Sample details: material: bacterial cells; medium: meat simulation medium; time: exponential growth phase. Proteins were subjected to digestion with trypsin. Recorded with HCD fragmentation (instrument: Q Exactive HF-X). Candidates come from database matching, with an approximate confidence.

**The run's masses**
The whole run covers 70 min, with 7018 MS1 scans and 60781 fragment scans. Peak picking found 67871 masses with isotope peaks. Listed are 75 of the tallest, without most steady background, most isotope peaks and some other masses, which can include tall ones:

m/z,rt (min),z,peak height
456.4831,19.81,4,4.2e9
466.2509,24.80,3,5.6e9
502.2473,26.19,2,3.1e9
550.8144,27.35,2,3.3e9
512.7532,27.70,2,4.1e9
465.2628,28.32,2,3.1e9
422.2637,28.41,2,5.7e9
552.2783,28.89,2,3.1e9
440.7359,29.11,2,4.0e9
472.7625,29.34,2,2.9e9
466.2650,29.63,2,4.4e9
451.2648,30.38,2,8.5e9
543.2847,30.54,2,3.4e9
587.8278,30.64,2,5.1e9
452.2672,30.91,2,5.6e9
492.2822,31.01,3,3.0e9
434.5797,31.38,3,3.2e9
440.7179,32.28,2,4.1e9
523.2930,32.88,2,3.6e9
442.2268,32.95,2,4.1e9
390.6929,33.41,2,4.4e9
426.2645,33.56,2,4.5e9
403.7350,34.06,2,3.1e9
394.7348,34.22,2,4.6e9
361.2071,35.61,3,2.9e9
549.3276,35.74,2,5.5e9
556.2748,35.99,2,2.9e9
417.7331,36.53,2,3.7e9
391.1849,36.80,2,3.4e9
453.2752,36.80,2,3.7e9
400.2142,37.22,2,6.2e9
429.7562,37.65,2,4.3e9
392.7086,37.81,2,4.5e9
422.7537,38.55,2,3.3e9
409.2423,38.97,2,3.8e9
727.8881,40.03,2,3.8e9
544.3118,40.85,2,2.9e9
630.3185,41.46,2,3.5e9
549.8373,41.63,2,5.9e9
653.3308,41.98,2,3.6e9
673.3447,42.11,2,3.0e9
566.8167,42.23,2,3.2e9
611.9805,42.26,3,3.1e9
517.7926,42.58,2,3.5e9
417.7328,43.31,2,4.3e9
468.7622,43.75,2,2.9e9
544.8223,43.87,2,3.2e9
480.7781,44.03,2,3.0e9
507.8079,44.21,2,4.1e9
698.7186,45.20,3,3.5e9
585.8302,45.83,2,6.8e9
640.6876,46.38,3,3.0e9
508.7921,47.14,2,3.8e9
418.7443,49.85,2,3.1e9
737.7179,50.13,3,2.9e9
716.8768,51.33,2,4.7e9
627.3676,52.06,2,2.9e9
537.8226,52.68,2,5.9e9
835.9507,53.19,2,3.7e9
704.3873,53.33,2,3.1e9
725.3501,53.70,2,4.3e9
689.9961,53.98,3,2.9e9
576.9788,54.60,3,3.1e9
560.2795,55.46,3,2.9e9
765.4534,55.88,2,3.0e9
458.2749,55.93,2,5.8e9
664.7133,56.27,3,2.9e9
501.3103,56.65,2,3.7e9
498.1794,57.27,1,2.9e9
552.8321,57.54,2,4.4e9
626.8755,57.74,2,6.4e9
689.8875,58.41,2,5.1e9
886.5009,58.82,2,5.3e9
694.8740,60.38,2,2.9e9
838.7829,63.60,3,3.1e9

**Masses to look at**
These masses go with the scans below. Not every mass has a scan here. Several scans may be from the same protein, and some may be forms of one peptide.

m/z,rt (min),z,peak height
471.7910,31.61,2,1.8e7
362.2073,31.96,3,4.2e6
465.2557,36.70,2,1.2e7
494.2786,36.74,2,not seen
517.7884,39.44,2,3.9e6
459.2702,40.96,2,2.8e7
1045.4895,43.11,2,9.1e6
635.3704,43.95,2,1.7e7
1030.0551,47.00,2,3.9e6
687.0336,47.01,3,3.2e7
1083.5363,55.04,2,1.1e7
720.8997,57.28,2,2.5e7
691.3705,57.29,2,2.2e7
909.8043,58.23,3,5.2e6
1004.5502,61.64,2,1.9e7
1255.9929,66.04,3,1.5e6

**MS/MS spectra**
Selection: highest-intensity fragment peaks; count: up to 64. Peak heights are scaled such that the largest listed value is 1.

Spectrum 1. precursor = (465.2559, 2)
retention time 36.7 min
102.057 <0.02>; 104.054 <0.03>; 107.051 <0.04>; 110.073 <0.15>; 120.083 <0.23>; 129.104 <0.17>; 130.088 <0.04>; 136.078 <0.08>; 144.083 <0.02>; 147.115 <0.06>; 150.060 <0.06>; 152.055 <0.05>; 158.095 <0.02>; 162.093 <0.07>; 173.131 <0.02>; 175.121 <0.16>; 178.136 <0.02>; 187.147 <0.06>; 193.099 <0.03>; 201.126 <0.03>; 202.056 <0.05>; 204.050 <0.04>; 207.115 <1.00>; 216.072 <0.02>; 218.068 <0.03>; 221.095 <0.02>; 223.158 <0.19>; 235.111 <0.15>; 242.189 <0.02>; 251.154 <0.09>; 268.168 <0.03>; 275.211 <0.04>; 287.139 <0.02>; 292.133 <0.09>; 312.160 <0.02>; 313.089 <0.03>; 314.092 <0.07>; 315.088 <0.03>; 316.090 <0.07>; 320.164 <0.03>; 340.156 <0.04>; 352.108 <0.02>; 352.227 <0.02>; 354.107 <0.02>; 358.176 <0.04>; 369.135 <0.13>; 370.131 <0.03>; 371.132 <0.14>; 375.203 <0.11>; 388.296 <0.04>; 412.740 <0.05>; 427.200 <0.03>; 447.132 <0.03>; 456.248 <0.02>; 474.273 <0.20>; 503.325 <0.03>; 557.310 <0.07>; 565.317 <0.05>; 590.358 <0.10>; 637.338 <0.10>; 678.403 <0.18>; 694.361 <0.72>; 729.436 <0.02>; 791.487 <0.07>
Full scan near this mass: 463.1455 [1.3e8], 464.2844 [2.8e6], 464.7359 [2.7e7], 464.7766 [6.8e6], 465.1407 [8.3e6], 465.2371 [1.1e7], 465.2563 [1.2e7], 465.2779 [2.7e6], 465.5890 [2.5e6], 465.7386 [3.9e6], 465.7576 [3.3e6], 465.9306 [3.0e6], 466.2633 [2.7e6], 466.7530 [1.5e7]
Best match: (pyro)-QDLSDLKK
Posterior probability: 90%
Other contenders: -
Source protein: GTPase HflX (hflX, A0AB35G029)
What each peak is:
y1: 147.12
y2: 275.21
y3: 388.30
y4: 503.33
y5: 590.36
y6 2+: 352.23
b3: 340.16
y1-H2O: 129.10
y1-NH3: 130.09
a3: 312.16
p-H2O 2+: 456.25
Further peaks fit a co-eluting peptide: SFGYVAER (2+, m/z 464.74): y1 175.12, b2 235.11, b3 292.13, y3 375.20, y4 474.27, y5 637.34, y6 694.36

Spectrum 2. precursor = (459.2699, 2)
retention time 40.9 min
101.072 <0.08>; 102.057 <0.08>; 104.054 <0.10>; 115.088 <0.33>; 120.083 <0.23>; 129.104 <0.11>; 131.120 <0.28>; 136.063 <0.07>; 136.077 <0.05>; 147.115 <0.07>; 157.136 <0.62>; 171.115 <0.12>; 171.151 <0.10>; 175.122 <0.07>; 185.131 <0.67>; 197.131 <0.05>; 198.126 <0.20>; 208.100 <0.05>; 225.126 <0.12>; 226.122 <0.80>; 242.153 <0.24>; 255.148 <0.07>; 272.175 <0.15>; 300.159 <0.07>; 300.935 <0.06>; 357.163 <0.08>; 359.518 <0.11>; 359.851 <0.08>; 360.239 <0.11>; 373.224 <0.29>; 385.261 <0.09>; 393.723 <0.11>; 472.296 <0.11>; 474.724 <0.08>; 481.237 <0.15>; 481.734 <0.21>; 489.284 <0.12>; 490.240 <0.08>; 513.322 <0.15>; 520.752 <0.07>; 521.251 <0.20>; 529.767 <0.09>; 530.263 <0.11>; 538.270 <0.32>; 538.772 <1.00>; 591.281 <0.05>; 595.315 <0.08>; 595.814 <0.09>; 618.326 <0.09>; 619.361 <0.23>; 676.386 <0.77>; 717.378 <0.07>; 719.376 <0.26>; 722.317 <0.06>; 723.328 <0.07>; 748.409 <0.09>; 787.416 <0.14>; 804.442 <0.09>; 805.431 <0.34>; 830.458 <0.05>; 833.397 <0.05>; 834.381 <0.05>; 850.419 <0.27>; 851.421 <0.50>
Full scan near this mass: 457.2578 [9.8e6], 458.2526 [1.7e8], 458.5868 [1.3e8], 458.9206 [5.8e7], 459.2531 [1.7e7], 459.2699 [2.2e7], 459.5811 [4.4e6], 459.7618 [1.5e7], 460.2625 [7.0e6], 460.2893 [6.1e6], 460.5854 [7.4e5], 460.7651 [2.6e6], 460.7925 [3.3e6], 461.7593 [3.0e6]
Best match: LQYQLPR
Posterior probability: 99%
Other contenders: -
Source protein: GTPase HflX (hflX, A0AB35G029)
What each peak is:
y1: 175.12
y2: 272.18
y3: 385.26
y4: 513.32
y5: 676.39
y6: 804.44
b2: 242.15
y2-NH3: 255.15
y6-NH3: 787.42
b2-NH3: 225.13
immonium Q: 101.07
immonium Y: 136.08
Further peaks fit a co-eluting peptide: LAIPQMTEEGRK (3+, m/z 458.25): y1 147.12, b2 185.13, y3 360.24, y4 489.28, y5 618.33, y6 719.38, y7 850.42

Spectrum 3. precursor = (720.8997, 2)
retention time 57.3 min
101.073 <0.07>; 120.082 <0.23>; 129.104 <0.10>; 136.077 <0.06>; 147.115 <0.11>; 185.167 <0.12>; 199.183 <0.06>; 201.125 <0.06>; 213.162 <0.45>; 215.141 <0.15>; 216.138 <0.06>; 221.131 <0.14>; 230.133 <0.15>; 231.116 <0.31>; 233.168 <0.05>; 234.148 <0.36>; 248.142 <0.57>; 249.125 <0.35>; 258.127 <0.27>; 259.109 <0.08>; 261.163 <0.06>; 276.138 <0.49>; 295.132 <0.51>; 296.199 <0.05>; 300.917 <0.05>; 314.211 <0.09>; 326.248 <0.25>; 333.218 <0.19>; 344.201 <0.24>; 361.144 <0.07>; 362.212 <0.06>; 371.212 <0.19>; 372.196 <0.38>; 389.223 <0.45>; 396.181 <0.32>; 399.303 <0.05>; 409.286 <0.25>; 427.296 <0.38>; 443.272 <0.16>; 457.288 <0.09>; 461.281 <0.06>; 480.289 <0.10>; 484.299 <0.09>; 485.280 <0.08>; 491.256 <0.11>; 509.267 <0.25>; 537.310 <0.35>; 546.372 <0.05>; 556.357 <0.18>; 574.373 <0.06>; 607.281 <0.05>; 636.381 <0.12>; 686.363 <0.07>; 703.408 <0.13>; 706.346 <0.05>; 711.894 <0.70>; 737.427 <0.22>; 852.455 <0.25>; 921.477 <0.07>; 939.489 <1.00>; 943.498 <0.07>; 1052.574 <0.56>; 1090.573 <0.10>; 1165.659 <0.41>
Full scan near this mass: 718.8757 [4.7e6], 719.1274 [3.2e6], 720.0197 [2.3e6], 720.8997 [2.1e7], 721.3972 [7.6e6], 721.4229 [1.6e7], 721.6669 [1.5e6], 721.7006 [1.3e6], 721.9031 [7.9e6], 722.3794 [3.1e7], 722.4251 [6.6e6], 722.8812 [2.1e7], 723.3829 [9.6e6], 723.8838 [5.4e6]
Best match: QFLLSDTVGFVSK
Posterior probability: 99%
Other contenders: -
Source protein: GTPase HflX (hflX, A0AB35G029)
What each peak is:
y1: 147.12
y2: 234.15
y3: 333.22
y4: 480.29
y5: 537.31
y6: 636.38
y7: 737.43
y8: 852.46
y9: 939.49
y10: 1052.57
y11: 1165.66
b2: 276.14
b3: 389.22
y1-H2O: 129.10
y2-H2O: 216.14
y9-H2O: 921.48
b2-H2O: 258.13
b2-NH3: 259.11
b3-H2O: 371.21
b3-NH3: 372.20
b4-H2O: 484.30
b4-NH3: 485.28
b6-H2O: 686.36
b9-H2O: 943.50
b10-H2O: 1090.57
a1: 101.07
a2: 248.14
p-H2O 2+: 711.89
internal LS: 201.13
internal FL-CO: 233.17
internal FL: 261.16
internal LLS-H2O: 296.20
internal LLS: 314.21
internal FLLS: 461.28
immonium F: 120.08

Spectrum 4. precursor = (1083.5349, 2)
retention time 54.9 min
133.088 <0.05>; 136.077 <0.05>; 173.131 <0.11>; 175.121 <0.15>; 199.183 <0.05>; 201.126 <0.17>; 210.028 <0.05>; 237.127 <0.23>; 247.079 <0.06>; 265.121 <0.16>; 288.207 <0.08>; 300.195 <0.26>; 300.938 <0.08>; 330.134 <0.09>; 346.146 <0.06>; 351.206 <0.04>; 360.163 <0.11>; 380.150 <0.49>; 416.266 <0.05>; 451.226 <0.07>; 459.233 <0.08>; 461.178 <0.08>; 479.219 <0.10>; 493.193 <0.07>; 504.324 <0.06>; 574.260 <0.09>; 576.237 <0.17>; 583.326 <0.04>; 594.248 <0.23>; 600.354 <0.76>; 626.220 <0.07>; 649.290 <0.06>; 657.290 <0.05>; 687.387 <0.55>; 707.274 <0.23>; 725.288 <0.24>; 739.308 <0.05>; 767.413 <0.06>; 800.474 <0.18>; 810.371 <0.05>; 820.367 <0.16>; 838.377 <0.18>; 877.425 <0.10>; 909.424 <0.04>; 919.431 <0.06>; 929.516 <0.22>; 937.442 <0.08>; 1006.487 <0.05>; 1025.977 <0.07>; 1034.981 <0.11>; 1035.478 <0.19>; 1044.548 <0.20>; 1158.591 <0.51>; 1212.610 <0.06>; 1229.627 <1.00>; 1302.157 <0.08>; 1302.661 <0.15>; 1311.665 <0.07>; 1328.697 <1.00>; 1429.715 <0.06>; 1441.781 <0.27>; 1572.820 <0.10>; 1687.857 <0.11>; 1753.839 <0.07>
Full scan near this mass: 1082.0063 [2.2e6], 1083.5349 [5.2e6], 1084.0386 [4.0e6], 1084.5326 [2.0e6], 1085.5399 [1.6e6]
Best match: TYDVDMIVANDELSPSQIR
Posterior probability: 99%
Other contenders: -
Source protein: GTPase HflX (hflX, A0AB35G029)
What each peak is:
y1: 175.12
y2: 288.21
y3: 416.27
y5: 600.35
y6: 687.39
y7: 800.47
y8: 929.52
y9: 1044.55
y10: 1158.59
y11: 1229.63
y12: 1328.70
y13: 1441.78
y14: 1572.82
y15: 1687.86
b2: 265.12
b3: 380.15
b4: 479.22
b5: 594.25
b6: 725.29
b7: 838.38
b8: 937.44
y5-NH3: 583.33
y11-NH3: 1212.61
y12-NH3: 1311.67
b5-H2O: 576.24
b6-H2O: 707.27
b7-H2O: 820.37
b8-H2O: 919.43
a2: 237.13
a4: 451.23
internal LS-CO: 173.13
internal LS: 201.13
internal DM: 247.08
internal DVD: 330.13
internal VDM: 346.15
internal DMI: 360.16
internal VDMI: 459.23
internal DVDM: 461.18
immonium Y: 136.08

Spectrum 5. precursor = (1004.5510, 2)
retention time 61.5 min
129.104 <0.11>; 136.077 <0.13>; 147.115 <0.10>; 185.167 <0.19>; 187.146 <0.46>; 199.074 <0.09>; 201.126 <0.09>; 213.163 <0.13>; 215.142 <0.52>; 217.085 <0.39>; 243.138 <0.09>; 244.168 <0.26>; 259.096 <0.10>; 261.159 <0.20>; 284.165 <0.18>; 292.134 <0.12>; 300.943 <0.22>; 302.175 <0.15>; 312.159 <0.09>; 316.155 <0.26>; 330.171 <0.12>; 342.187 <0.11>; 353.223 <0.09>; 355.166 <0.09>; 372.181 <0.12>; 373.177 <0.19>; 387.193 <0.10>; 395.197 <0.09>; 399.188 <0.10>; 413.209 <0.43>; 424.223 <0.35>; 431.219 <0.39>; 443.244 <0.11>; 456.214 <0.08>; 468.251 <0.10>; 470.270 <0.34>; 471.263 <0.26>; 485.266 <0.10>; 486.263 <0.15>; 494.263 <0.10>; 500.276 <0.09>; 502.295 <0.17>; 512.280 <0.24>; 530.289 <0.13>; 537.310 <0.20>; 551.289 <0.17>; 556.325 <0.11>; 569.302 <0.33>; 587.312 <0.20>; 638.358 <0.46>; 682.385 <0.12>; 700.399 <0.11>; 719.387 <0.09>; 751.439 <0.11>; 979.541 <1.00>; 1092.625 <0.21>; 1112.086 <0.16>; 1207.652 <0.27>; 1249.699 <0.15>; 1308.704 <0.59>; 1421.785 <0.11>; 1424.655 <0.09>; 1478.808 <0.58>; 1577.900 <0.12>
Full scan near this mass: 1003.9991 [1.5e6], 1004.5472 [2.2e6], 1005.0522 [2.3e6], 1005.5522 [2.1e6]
Best match: TLSEVGITDIPMITIYNK
Posterior probability: 99%
Other contenders: -
Source protein: GTPase HflX (hflX, A0AB35G029)
What each peak is:
y1: 147.12
y2: 261.16
y3: 424.22
y4: 537.31
y5: 638.36
y6: 751.44
y8: 979.54
y9: 1092.63
y10: 1207.65
y11: 1308.70
y12: 1421.79
y13: 1478.81
b2: 215.14
b3: 302.18
b4: 431.22
b5: 530.29
b6: 587.31
b7: 700.40
y1-H2O: 129.10
b3-H2O: 284.17
b4-H2O: 413.21
b5-H2O: 512.28
b6-H2O: 569.30
b7-H2O: 682.39
a2: 187.15
a5: 502.30
internal SE-H2O: 199.07
internal LS: 201.13
internal SE: 217.09
internal LSE-H2O: 312.16
internal SEV: 316.16
internal LSE: 330.17
internal IPM: 342.19
internal SEVG: 373.18
internal GITD: 387.19
internal PMITI: 556.33
internal PMITIY: 719.39
immonium Y: 136.08

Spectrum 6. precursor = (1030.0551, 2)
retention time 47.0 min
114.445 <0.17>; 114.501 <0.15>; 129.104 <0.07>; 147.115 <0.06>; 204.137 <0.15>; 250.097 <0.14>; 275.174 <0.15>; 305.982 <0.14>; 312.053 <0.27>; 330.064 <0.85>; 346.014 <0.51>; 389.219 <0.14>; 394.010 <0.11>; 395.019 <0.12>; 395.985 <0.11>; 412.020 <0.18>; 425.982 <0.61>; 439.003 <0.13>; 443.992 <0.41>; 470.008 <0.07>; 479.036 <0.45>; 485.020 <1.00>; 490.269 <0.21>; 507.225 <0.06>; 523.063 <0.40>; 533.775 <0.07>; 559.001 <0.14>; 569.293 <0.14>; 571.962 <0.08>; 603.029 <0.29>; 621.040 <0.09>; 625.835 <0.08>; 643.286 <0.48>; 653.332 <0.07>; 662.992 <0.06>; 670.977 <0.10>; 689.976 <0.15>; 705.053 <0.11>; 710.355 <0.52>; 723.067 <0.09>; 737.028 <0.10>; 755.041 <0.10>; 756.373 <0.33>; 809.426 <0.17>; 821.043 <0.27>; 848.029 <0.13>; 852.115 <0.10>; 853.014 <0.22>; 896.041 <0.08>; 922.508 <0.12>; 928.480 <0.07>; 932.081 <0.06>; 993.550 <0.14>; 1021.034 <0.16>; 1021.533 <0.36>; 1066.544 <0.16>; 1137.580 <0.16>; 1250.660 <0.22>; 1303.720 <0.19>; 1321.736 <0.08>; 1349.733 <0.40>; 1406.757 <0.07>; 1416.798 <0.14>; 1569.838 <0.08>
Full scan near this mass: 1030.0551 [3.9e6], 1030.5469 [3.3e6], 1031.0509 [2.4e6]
Best match: RQENDLPNVALVGYTNAGK
Posterior probability: 90%
Other contenders: -
Source protein: GTPase HflX (hflX, A0AB35G029)
What each peak is:
y1: 147.12
y2: 204.14
y3: 275.17
y4: 389.22
y5: 490.27
y6: 653.33
y7: 710.36
y8: 809.43
y9: 922.51
y10: 993.55
y13: 1303.72
y14: 1416.80
b5: 643.29
b6: 756.37
b9: 1066.54
b9 2+: 533.78
b10: 1137.58
b10 2+: 569.29
b11: 1250.66
b11 2+: 625.84
b12: 1349.73
b13: 1406.76
b17 2+: 928.48
y1-H2O: 129.10
a12: 1321.74
p-H2O 2+: 1021.03
p-NH3 2+: 1021.53

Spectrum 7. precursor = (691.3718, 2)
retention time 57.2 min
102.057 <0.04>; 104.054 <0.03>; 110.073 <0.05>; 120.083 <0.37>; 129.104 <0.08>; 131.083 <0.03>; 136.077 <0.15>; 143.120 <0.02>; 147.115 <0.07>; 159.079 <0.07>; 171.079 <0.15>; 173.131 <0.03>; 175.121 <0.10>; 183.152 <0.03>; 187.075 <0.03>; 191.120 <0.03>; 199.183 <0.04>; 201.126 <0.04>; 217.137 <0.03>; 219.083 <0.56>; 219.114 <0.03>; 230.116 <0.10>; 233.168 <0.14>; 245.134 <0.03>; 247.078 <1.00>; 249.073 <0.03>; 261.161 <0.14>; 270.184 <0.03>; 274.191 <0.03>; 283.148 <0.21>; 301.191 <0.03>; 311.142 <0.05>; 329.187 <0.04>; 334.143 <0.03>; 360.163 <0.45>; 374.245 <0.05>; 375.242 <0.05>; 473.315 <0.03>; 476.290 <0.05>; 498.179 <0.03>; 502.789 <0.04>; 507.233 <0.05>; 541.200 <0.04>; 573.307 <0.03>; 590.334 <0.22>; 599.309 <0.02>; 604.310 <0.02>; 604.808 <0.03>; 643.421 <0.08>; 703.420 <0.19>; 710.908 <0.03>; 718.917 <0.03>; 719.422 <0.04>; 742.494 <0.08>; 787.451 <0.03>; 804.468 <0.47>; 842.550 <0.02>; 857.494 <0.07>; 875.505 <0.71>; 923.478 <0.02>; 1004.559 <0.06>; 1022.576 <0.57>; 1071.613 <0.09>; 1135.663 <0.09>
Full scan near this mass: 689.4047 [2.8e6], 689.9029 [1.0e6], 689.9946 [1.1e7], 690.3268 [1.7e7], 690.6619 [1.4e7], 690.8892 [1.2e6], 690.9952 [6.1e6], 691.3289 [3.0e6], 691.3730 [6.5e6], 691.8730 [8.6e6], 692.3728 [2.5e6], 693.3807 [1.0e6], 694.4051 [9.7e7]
Best match: DMLFATLNTTVR
Posterior probability: 99%
Other contenders: -
Source protein: GTPase HflX (hflX, A0AB35G029)
What each peak is:
y1: 175.12
y2: 274.19
y3: 375.24
y4: 476.29
y5: 590.33
y6: 703.42
y7: 804.47
y8: 875.51
y9: 1022.58
y10: 1135.66
b2: 247.08
b3: 360.16
b4: 507.23
y5-NH3: 573.31
y8-H2O: 857.49
y9-H2O: 1004.56
y9-H2O 2+: 502.79
a2: 219.08
internal TV-CO: 173.13
internal FA-CO: 191.12
internal TV: 201.13
internal FA: 219.11
internal LF-CO: 233.17
internal ML: 245.13
internal LF: 261.16
internal TLN: 329.19
immonium M: 104.05
immonium F: 120.08

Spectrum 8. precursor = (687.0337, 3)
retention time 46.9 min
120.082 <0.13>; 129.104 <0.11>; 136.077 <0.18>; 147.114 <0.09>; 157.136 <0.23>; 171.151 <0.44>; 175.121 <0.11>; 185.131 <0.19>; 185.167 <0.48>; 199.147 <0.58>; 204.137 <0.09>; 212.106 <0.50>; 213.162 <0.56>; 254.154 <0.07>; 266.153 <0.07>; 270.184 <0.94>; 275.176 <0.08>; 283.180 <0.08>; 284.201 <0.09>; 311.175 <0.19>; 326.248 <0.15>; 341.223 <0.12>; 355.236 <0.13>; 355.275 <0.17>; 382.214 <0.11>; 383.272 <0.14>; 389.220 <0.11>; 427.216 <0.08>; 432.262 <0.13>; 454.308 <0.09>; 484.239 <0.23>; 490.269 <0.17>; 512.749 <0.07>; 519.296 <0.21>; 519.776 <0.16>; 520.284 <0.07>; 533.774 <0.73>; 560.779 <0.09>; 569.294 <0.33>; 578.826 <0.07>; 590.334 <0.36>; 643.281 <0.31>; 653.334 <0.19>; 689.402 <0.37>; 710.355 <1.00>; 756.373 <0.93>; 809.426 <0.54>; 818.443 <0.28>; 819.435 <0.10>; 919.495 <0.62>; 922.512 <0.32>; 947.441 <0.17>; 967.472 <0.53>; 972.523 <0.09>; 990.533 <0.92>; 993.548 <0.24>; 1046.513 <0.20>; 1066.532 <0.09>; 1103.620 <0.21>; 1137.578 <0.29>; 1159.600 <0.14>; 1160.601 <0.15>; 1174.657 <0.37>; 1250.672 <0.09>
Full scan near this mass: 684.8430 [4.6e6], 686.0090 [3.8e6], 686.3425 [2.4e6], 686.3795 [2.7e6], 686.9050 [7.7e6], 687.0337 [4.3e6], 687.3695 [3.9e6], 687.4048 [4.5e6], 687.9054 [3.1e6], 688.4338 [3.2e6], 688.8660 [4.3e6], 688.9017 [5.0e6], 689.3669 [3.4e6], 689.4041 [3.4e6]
Same neutral mass as scan 6, at another charge and at about the same time. The peaks in common include that scan's y3, y4, y5, y6, y7, y8, y9 and y10.
Best match: RQENDLPNVALVGYTNAGK
Posterior probability: 99%
Other contenders: -
Source protein: GTPase HflX (hflX, A0AB35G029)
What each peak is:
y1: 147.11
y2: 204.14
y3: 275.18
y4: 389.22
y5: 490.27
y6: 653.33
y7: 710.36
y8: 809.43
y9: 922.51
y10: 993.55
b5: 643.28
b6: 756.37
b7 2+: 427.22
b8: 967.47
b8 2+: 484.24
b9: 1066.53
b9 2+: 533.77
b10: 1137.58
b10 2+: 569.29
b11: 1250.67
y1-H2O: 129.10
b10-NH3 2+: 560.78
internal LVG: 270.18
internal VAL: 284.20
internal PNV: 311.18
internal ALVG: 341.22
internal PNVA: 382.21
internal VALV: 383.27
immonium Y: 136.08
Further peaks fit a co-eluting peptide: VLIVEDEENLAK (2+, m/z 686.38): b2 213.16, b3 326.25, y8 947.44, y9 1046.51, y10 1159.60

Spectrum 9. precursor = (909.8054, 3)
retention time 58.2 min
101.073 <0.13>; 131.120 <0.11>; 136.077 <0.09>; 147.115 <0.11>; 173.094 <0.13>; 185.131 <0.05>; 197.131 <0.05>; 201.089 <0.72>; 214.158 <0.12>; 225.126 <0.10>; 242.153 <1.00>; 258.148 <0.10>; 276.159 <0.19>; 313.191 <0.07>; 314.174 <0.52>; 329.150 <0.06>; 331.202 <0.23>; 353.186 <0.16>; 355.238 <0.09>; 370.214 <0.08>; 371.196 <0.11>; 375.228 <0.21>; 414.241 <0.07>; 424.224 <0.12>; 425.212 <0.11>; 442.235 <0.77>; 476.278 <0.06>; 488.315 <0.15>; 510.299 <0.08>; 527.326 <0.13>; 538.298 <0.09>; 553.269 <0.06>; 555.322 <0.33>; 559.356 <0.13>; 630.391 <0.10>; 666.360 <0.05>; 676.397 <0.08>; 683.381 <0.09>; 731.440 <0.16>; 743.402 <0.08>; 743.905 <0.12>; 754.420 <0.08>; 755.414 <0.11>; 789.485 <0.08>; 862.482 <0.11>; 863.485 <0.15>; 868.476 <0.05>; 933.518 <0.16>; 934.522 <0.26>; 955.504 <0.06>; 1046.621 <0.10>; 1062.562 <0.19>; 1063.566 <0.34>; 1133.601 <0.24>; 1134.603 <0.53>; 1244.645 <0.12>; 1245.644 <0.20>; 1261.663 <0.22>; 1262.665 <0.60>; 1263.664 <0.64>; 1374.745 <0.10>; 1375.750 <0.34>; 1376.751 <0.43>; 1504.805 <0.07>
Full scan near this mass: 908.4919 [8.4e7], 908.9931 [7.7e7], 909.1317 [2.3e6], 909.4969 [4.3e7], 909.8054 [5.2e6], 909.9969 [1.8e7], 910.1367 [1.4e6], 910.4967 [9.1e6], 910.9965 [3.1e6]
Best match: LAANHTFLSESYDETGSLLTVELSK isolated at M+2
Posterior probability: 90%
Other contenders: -
Source protein: GTPase HflX (hflX, A0AB35G029)
What each peak is:
y1: 147.12
y4: 476.28
y6: 676.40
y7: 789.49
y10: 1046.62
b2: 185.13
b4: 370.21
b8: 868.48
b9: 955.50
b4-NH3: 353.19
immonium Y: 136.08

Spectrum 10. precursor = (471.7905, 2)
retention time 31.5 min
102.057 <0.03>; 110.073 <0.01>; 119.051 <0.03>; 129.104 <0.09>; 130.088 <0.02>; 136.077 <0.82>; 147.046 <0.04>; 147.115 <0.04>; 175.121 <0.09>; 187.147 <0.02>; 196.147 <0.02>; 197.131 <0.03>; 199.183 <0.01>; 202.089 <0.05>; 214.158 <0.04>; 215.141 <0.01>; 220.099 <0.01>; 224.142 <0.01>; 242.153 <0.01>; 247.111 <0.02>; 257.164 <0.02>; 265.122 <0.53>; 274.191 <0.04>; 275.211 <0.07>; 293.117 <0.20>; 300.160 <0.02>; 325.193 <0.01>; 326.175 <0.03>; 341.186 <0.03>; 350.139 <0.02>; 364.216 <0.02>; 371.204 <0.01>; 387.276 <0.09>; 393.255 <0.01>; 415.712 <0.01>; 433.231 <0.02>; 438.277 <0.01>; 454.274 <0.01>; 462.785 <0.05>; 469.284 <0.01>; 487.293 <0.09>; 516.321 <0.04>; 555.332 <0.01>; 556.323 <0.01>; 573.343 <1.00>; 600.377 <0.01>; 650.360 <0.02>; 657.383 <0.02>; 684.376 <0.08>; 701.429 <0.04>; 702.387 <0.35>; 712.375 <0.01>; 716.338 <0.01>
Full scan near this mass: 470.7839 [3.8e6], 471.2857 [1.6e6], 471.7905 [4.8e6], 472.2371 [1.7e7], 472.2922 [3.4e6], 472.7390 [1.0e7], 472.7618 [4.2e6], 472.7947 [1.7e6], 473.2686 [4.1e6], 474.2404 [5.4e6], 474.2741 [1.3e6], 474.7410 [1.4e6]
Best match: QLTLPDKK
Posterior probability: 90%
Other contenders: -
Source protein: GTPase HflX (hflX, A0AB35G029)
What each peak is:
y1: 147.12
y2: 275.21
y4: 487.29
y5: 600.38
y6: 701.43
b2: 242.15
y1-H2O: 129.10
y1-NH3: 130.09
y4-H2O: 469.28
b2-H2O: 224.14
b3-H2O: 325.19
b3-NH3: 326.18
b4-H2O: 438.28
b6-H2O: 650.36
a2: 214.16
p-H2O 2+: 462.79

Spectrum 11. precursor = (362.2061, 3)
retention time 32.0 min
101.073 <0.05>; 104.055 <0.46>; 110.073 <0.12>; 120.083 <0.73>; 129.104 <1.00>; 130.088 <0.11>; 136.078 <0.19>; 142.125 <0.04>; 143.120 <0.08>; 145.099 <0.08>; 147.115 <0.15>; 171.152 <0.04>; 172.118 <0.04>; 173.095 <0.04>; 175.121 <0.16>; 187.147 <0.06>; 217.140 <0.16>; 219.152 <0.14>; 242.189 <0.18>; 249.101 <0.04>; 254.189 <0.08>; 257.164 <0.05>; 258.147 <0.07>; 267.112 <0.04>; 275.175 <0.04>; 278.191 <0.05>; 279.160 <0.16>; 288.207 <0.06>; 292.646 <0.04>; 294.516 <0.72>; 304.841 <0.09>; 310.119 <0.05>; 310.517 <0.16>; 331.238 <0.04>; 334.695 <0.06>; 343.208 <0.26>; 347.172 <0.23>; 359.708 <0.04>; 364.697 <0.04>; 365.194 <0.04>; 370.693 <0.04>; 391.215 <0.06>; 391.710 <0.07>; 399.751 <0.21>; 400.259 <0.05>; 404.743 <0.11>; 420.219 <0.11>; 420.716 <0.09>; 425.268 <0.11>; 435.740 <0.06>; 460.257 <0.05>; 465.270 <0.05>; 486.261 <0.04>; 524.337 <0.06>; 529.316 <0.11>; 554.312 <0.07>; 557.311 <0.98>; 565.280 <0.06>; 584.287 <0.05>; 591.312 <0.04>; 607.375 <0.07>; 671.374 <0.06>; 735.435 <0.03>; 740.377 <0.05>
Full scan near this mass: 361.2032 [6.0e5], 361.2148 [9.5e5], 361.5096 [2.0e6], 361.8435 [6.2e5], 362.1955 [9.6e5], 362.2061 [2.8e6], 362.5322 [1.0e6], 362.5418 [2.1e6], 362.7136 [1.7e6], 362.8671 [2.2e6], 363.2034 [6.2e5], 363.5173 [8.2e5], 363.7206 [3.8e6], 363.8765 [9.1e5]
Best match: ITAQM(ox)VHIR
Posterior probability: 90%
Other contenders: -
Source protein: GTPase HflX (hflX, A0AB35G029)
What each peak is:
y1: 175.12
y2: 288.21
y3: 425.27
y4: 524.34
y5: 671.37
y7 2+: 435.74
y8 2+: 486.26
y5-CH4SO: 607.38
y6-CH4SO: 735.44
y6-NH3 2+: 391.71
a2: 187.15
immonium Q: 101.07
immonium M: 104.06
immonium H: 110.07

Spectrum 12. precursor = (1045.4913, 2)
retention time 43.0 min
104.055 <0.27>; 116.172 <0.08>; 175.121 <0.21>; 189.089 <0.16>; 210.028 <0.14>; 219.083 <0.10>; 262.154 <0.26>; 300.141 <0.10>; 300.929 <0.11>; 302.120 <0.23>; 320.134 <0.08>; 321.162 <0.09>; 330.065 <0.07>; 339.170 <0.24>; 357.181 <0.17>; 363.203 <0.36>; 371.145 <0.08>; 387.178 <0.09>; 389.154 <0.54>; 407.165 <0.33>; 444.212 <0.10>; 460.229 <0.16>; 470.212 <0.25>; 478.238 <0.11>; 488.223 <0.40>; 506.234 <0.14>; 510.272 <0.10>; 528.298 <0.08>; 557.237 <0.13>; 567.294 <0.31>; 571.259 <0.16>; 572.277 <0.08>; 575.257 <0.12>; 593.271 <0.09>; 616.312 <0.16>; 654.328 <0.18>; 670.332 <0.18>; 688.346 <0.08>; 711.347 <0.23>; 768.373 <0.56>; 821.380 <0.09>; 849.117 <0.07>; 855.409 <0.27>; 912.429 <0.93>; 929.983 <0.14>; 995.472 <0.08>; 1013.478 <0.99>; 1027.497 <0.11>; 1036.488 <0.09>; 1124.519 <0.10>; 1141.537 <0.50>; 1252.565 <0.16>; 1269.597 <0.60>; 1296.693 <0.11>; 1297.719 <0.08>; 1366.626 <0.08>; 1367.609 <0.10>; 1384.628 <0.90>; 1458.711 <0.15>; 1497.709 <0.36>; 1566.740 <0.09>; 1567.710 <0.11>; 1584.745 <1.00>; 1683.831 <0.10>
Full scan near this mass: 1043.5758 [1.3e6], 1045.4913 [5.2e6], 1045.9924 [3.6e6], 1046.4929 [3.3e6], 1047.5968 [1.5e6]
Best match: TSMSVSLDQQTGSGGSGFTSR
Posterior probability: 99%
Other contenders: -
Source protein: GTPase HflX (hflX, A0AB35G029)
What each peak is:
y1: 175.12
y2: 262.15
y3: 363.20
y4: 510.27
y5: 567.29
y6: 654.33
y7: 711.35
y8: 768.37
y9: 855.41
y10: 912.43
y11: 1013.48
y12: 1141.54
y13: 1269.60
y14: 1384.63
y15: 1497.71
y16: 1584.75
b2: 189.09
b3: 320.13
b4: 407.17
b5: 506.23
b6: 593.27
b8: 821.38
y11-H2O: 995.47
y12-NH3: 1124.52
y13-NH3: 1252.57
y14-H2O: 1366.63
y14-NH3: 1367.61
y16-H2O: 1566.74
y16-NH3: 1567.71
b3-H2O: 302.12
b4-H2O: 389.15
b5-H2O: 488.22
b6-H2O: 575.26
b7-H2O: 688.35
a5: 478.24
p-H2O 2+: 1036.49
internal SM: 219.08
internal LDQ: 357.18
internal SLDQ: 444.21
immonium M: 104.06

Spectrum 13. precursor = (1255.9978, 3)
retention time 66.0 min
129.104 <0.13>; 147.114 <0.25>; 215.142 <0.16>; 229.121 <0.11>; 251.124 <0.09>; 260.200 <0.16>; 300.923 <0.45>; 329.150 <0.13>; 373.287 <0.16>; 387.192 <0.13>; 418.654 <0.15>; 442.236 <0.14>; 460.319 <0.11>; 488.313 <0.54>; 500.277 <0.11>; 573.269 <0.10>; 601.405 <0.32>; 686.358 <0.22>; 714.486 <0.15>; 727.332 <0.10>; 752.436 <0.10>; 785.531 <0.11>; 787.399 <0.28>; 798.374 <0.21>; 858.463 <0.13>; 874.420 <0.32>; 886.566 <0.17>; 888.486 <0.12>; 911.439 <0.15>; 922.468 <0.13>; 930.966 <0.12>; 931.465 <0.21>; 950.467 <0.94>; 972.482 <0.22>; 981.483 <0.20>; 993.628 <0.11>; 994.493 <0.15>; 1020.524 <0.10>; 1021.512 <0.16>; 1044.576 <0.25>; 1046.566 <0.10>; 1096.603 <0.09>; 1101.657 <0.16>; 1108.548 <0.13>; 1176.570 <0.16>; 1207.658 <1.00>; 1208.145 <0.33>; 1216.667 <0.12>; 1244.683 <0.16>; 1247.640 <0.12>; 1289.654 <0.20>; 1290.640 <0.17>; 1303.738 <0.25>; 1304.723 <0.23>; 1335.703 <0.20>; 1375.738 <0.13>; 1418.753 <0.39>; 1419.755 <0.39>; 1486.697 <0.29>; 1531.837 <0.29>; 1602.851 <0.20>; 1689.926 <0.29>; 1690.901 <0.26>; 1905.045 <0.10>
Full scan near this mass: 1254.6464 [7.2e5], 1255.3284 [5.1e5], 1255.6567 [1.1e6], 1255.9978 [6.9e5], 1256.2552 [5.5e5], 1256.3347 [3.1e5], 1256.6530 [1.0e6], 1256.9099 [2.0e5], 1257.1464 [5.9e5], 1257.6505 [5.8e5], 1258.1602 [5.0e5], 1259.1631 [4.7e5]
Best match: ADRTELTYPELSGENAITISALDSDSQTALIDLIK isolated at M+2
Posterior probability: 99%
Other contenders: -
Source protein: GTPase HflX (hflX, A0AB35G029)
What each peak is:
y1: 147.11
y2: 260.20
y3: 373.29
y4: 488.31
y5: 601.41
y6: 714.49
y7: 785.53
y8: 886.57
y10: 1101.66
y11: 1216.67
y12: 1303.74
y13: 1418.75
y14: 1531.84
y15: 1602.85
y16: 1689.93
y20 2+: 1044.58
b5: 573.27
b6: 686.36
b7: 787.40
b8: 950.47
b10: 1176.57
b11: 1289.65
b16 2+: 874.42
b17 2+: 930.97
b18 2+: 981.48
y1-H2O: 129.10
b18-H2O 2+: 972.48
b21-NH3 2+: 1108.55
a8: 922.47
internal LT: 215.14
internal LD: 229.12
internal ELSG: 387.19
b17 2+ isotope: 931.47
y13 isotope: 1419.76

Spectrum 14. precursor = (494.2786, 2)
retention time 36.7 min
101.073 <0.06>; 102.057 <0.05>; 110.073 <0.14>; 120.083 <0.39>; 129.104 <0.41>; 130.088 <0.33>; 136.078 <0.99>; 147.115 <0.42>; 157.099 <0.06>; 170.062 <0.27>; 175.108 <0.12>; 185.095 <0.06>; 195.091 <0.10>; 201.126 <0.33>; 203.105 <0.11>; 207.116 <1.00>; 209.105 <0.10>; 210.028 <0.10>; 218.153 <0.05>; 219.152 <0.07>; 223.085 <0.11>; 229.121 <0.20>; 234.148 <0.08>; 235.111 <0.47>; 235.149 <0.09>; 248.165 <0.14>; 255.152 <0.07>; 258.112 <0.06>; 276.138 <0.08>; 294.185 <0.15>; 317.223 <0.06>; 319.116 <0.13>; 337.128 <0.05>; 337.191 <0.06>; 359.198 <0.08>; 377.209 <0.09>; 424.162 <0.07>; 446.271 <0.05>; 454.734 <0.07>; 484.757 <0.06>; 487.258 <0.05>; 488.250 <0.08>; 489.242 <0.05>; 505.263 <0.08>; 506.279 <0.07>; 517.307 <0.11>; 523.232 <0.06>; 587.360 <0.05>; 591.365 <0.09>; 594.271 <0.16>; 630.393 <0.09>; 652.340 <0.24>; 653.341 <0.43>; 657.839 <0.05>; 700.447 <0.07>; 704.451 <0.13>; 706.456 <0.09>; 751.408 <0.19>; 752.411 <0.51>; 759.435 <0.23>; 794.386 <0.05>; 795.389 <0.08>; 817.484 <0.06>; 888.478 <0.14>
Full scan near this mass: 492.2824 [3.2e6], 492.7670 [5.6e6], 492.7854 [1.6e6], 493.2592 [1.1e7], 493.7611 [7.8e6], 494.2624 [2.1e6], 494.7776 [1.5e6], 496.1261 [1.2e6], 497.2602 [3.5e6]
Best match: VEELAEAVK
Posterior probability: 99%
Other contenders: -
Source protein: GTPase HflX (hflX, A0AB35G029)
What each peak is:
y1: 147.12
y3: 317.22
y4: 446.27
y5: 517.31
y6: 630.39
y7: 759.44
y8: 888.48
b2: 229.12
y1-H2O: 129.10
y1-NH3: 130.09
a2: 201.13
immonium E: 102.06

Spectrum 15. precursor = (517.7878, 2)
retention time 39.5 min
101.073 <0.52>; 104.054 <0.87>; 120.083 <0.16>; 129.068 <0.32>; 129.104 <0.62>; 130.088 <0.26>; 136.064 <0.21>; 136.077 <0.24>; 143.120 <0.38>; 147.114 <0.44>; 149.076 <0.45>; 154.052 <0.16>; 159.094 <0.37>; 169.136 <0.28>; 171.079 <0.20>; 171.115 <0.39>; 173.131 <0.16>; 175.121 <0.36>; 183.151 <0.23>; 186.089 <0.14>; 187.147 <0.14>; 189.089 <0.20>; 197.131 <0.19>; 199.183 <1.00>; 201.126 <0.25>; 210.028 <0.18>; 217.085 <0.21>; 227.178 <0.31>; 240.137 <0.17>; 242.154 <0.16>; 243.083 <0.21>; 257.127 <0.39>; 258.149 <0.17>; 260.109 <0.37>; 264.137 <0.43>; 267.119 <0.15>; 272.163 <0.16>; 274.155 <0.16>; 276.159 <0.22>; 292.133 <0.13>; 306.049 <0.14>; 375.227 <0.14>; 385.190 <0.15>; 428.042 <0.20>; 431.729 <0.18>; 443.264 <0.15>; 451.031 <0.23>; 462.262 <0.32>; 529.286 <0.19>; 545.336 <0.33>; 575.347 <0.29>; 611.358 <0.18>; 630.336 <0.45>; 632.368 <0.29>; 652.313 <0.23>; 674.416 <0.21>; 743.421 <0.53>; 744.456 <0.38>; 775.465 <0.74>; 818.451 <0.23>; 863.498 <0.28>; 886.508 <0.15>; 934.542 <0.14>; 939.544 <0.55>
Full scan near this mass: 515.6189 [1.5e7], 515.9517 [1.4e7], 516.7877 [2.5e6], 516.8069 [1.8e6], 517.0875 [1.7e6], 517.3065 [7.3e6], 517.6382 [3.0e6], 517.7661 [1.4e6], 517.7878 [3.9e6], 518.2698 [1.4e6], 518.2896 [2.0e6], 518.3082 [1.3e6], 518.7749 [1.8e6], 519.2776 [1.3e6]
Best match: MQTVISVEK
Posterior probability: 99%
Other contenders: -
Source protein: ABC transporter ATP-binding protein (KII88_05965, A0AB35FZJ2)
What each peak is:
y1: 147.11
y2: 276.16
y3: 375.23
y4: 462.26
y5: 575.35
y6: 674.42
y7: 775.47
b2: 260.11
y1-H2O: 129.10
y1-NH3: 130.09
y2-H2O: 258.15
y8-H2O 2+: 443.26
b2-NH3: 243.08
immonium Q: 101.07
immonium M: 104.05

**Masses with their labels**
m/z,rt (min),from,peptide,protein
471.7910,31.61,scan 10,QLTLPDKK,hflX
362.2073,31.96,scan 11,ITAQM(ox)VHIR,hflX
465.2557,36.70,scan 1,(pyro)-QDLSDLKK,hflX
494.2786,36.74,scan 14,VEELAEAVK,hflX
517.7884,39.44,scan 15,MQTVISVEK,ABC transporter ATP-binding protein (A0AB35FZJ2)
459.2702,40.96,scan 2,LQYQLPR,hflX
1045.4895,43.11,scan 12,TSMSVSLDQQTGSGGSGFTSR,hflX
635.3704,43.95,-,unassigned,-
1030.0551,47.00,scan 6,RQENDLPNVALVGYTNAGK,hflX
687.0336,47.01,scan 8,RQENDLPNVALVGYTNAGK,hflX
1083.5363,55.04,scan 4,TYDVDMIVANDELSPSQIR,hflX
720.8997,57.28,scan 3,QFLLSDTVGFVSK,hflX
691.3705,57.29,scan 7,DMLFATLNTTVR,hflX
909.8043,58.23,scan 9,LAANHTFLSESYDETGSLLTVELSK isolated at M+2,hflX
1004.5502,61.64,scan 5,TLSEVGITDIPMITIYNK,hflX
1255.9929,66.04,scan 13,ADRTELTYPELSGENAITISALDSDSQTALIDLIK isolated at M+2,hflX

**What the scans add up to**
- Scans 1, 2, 3, 4, 5, 6, 7, 8, 9, 10, 11, 12, 13 and 14: 13 peptides of GTPase HflX (hflX, A0AB35G029). These scans cover residues 66-93, 132-138, 141-161, 175-191, 200-218, 245-277, 320-372 and 397-421 of its 432 residues.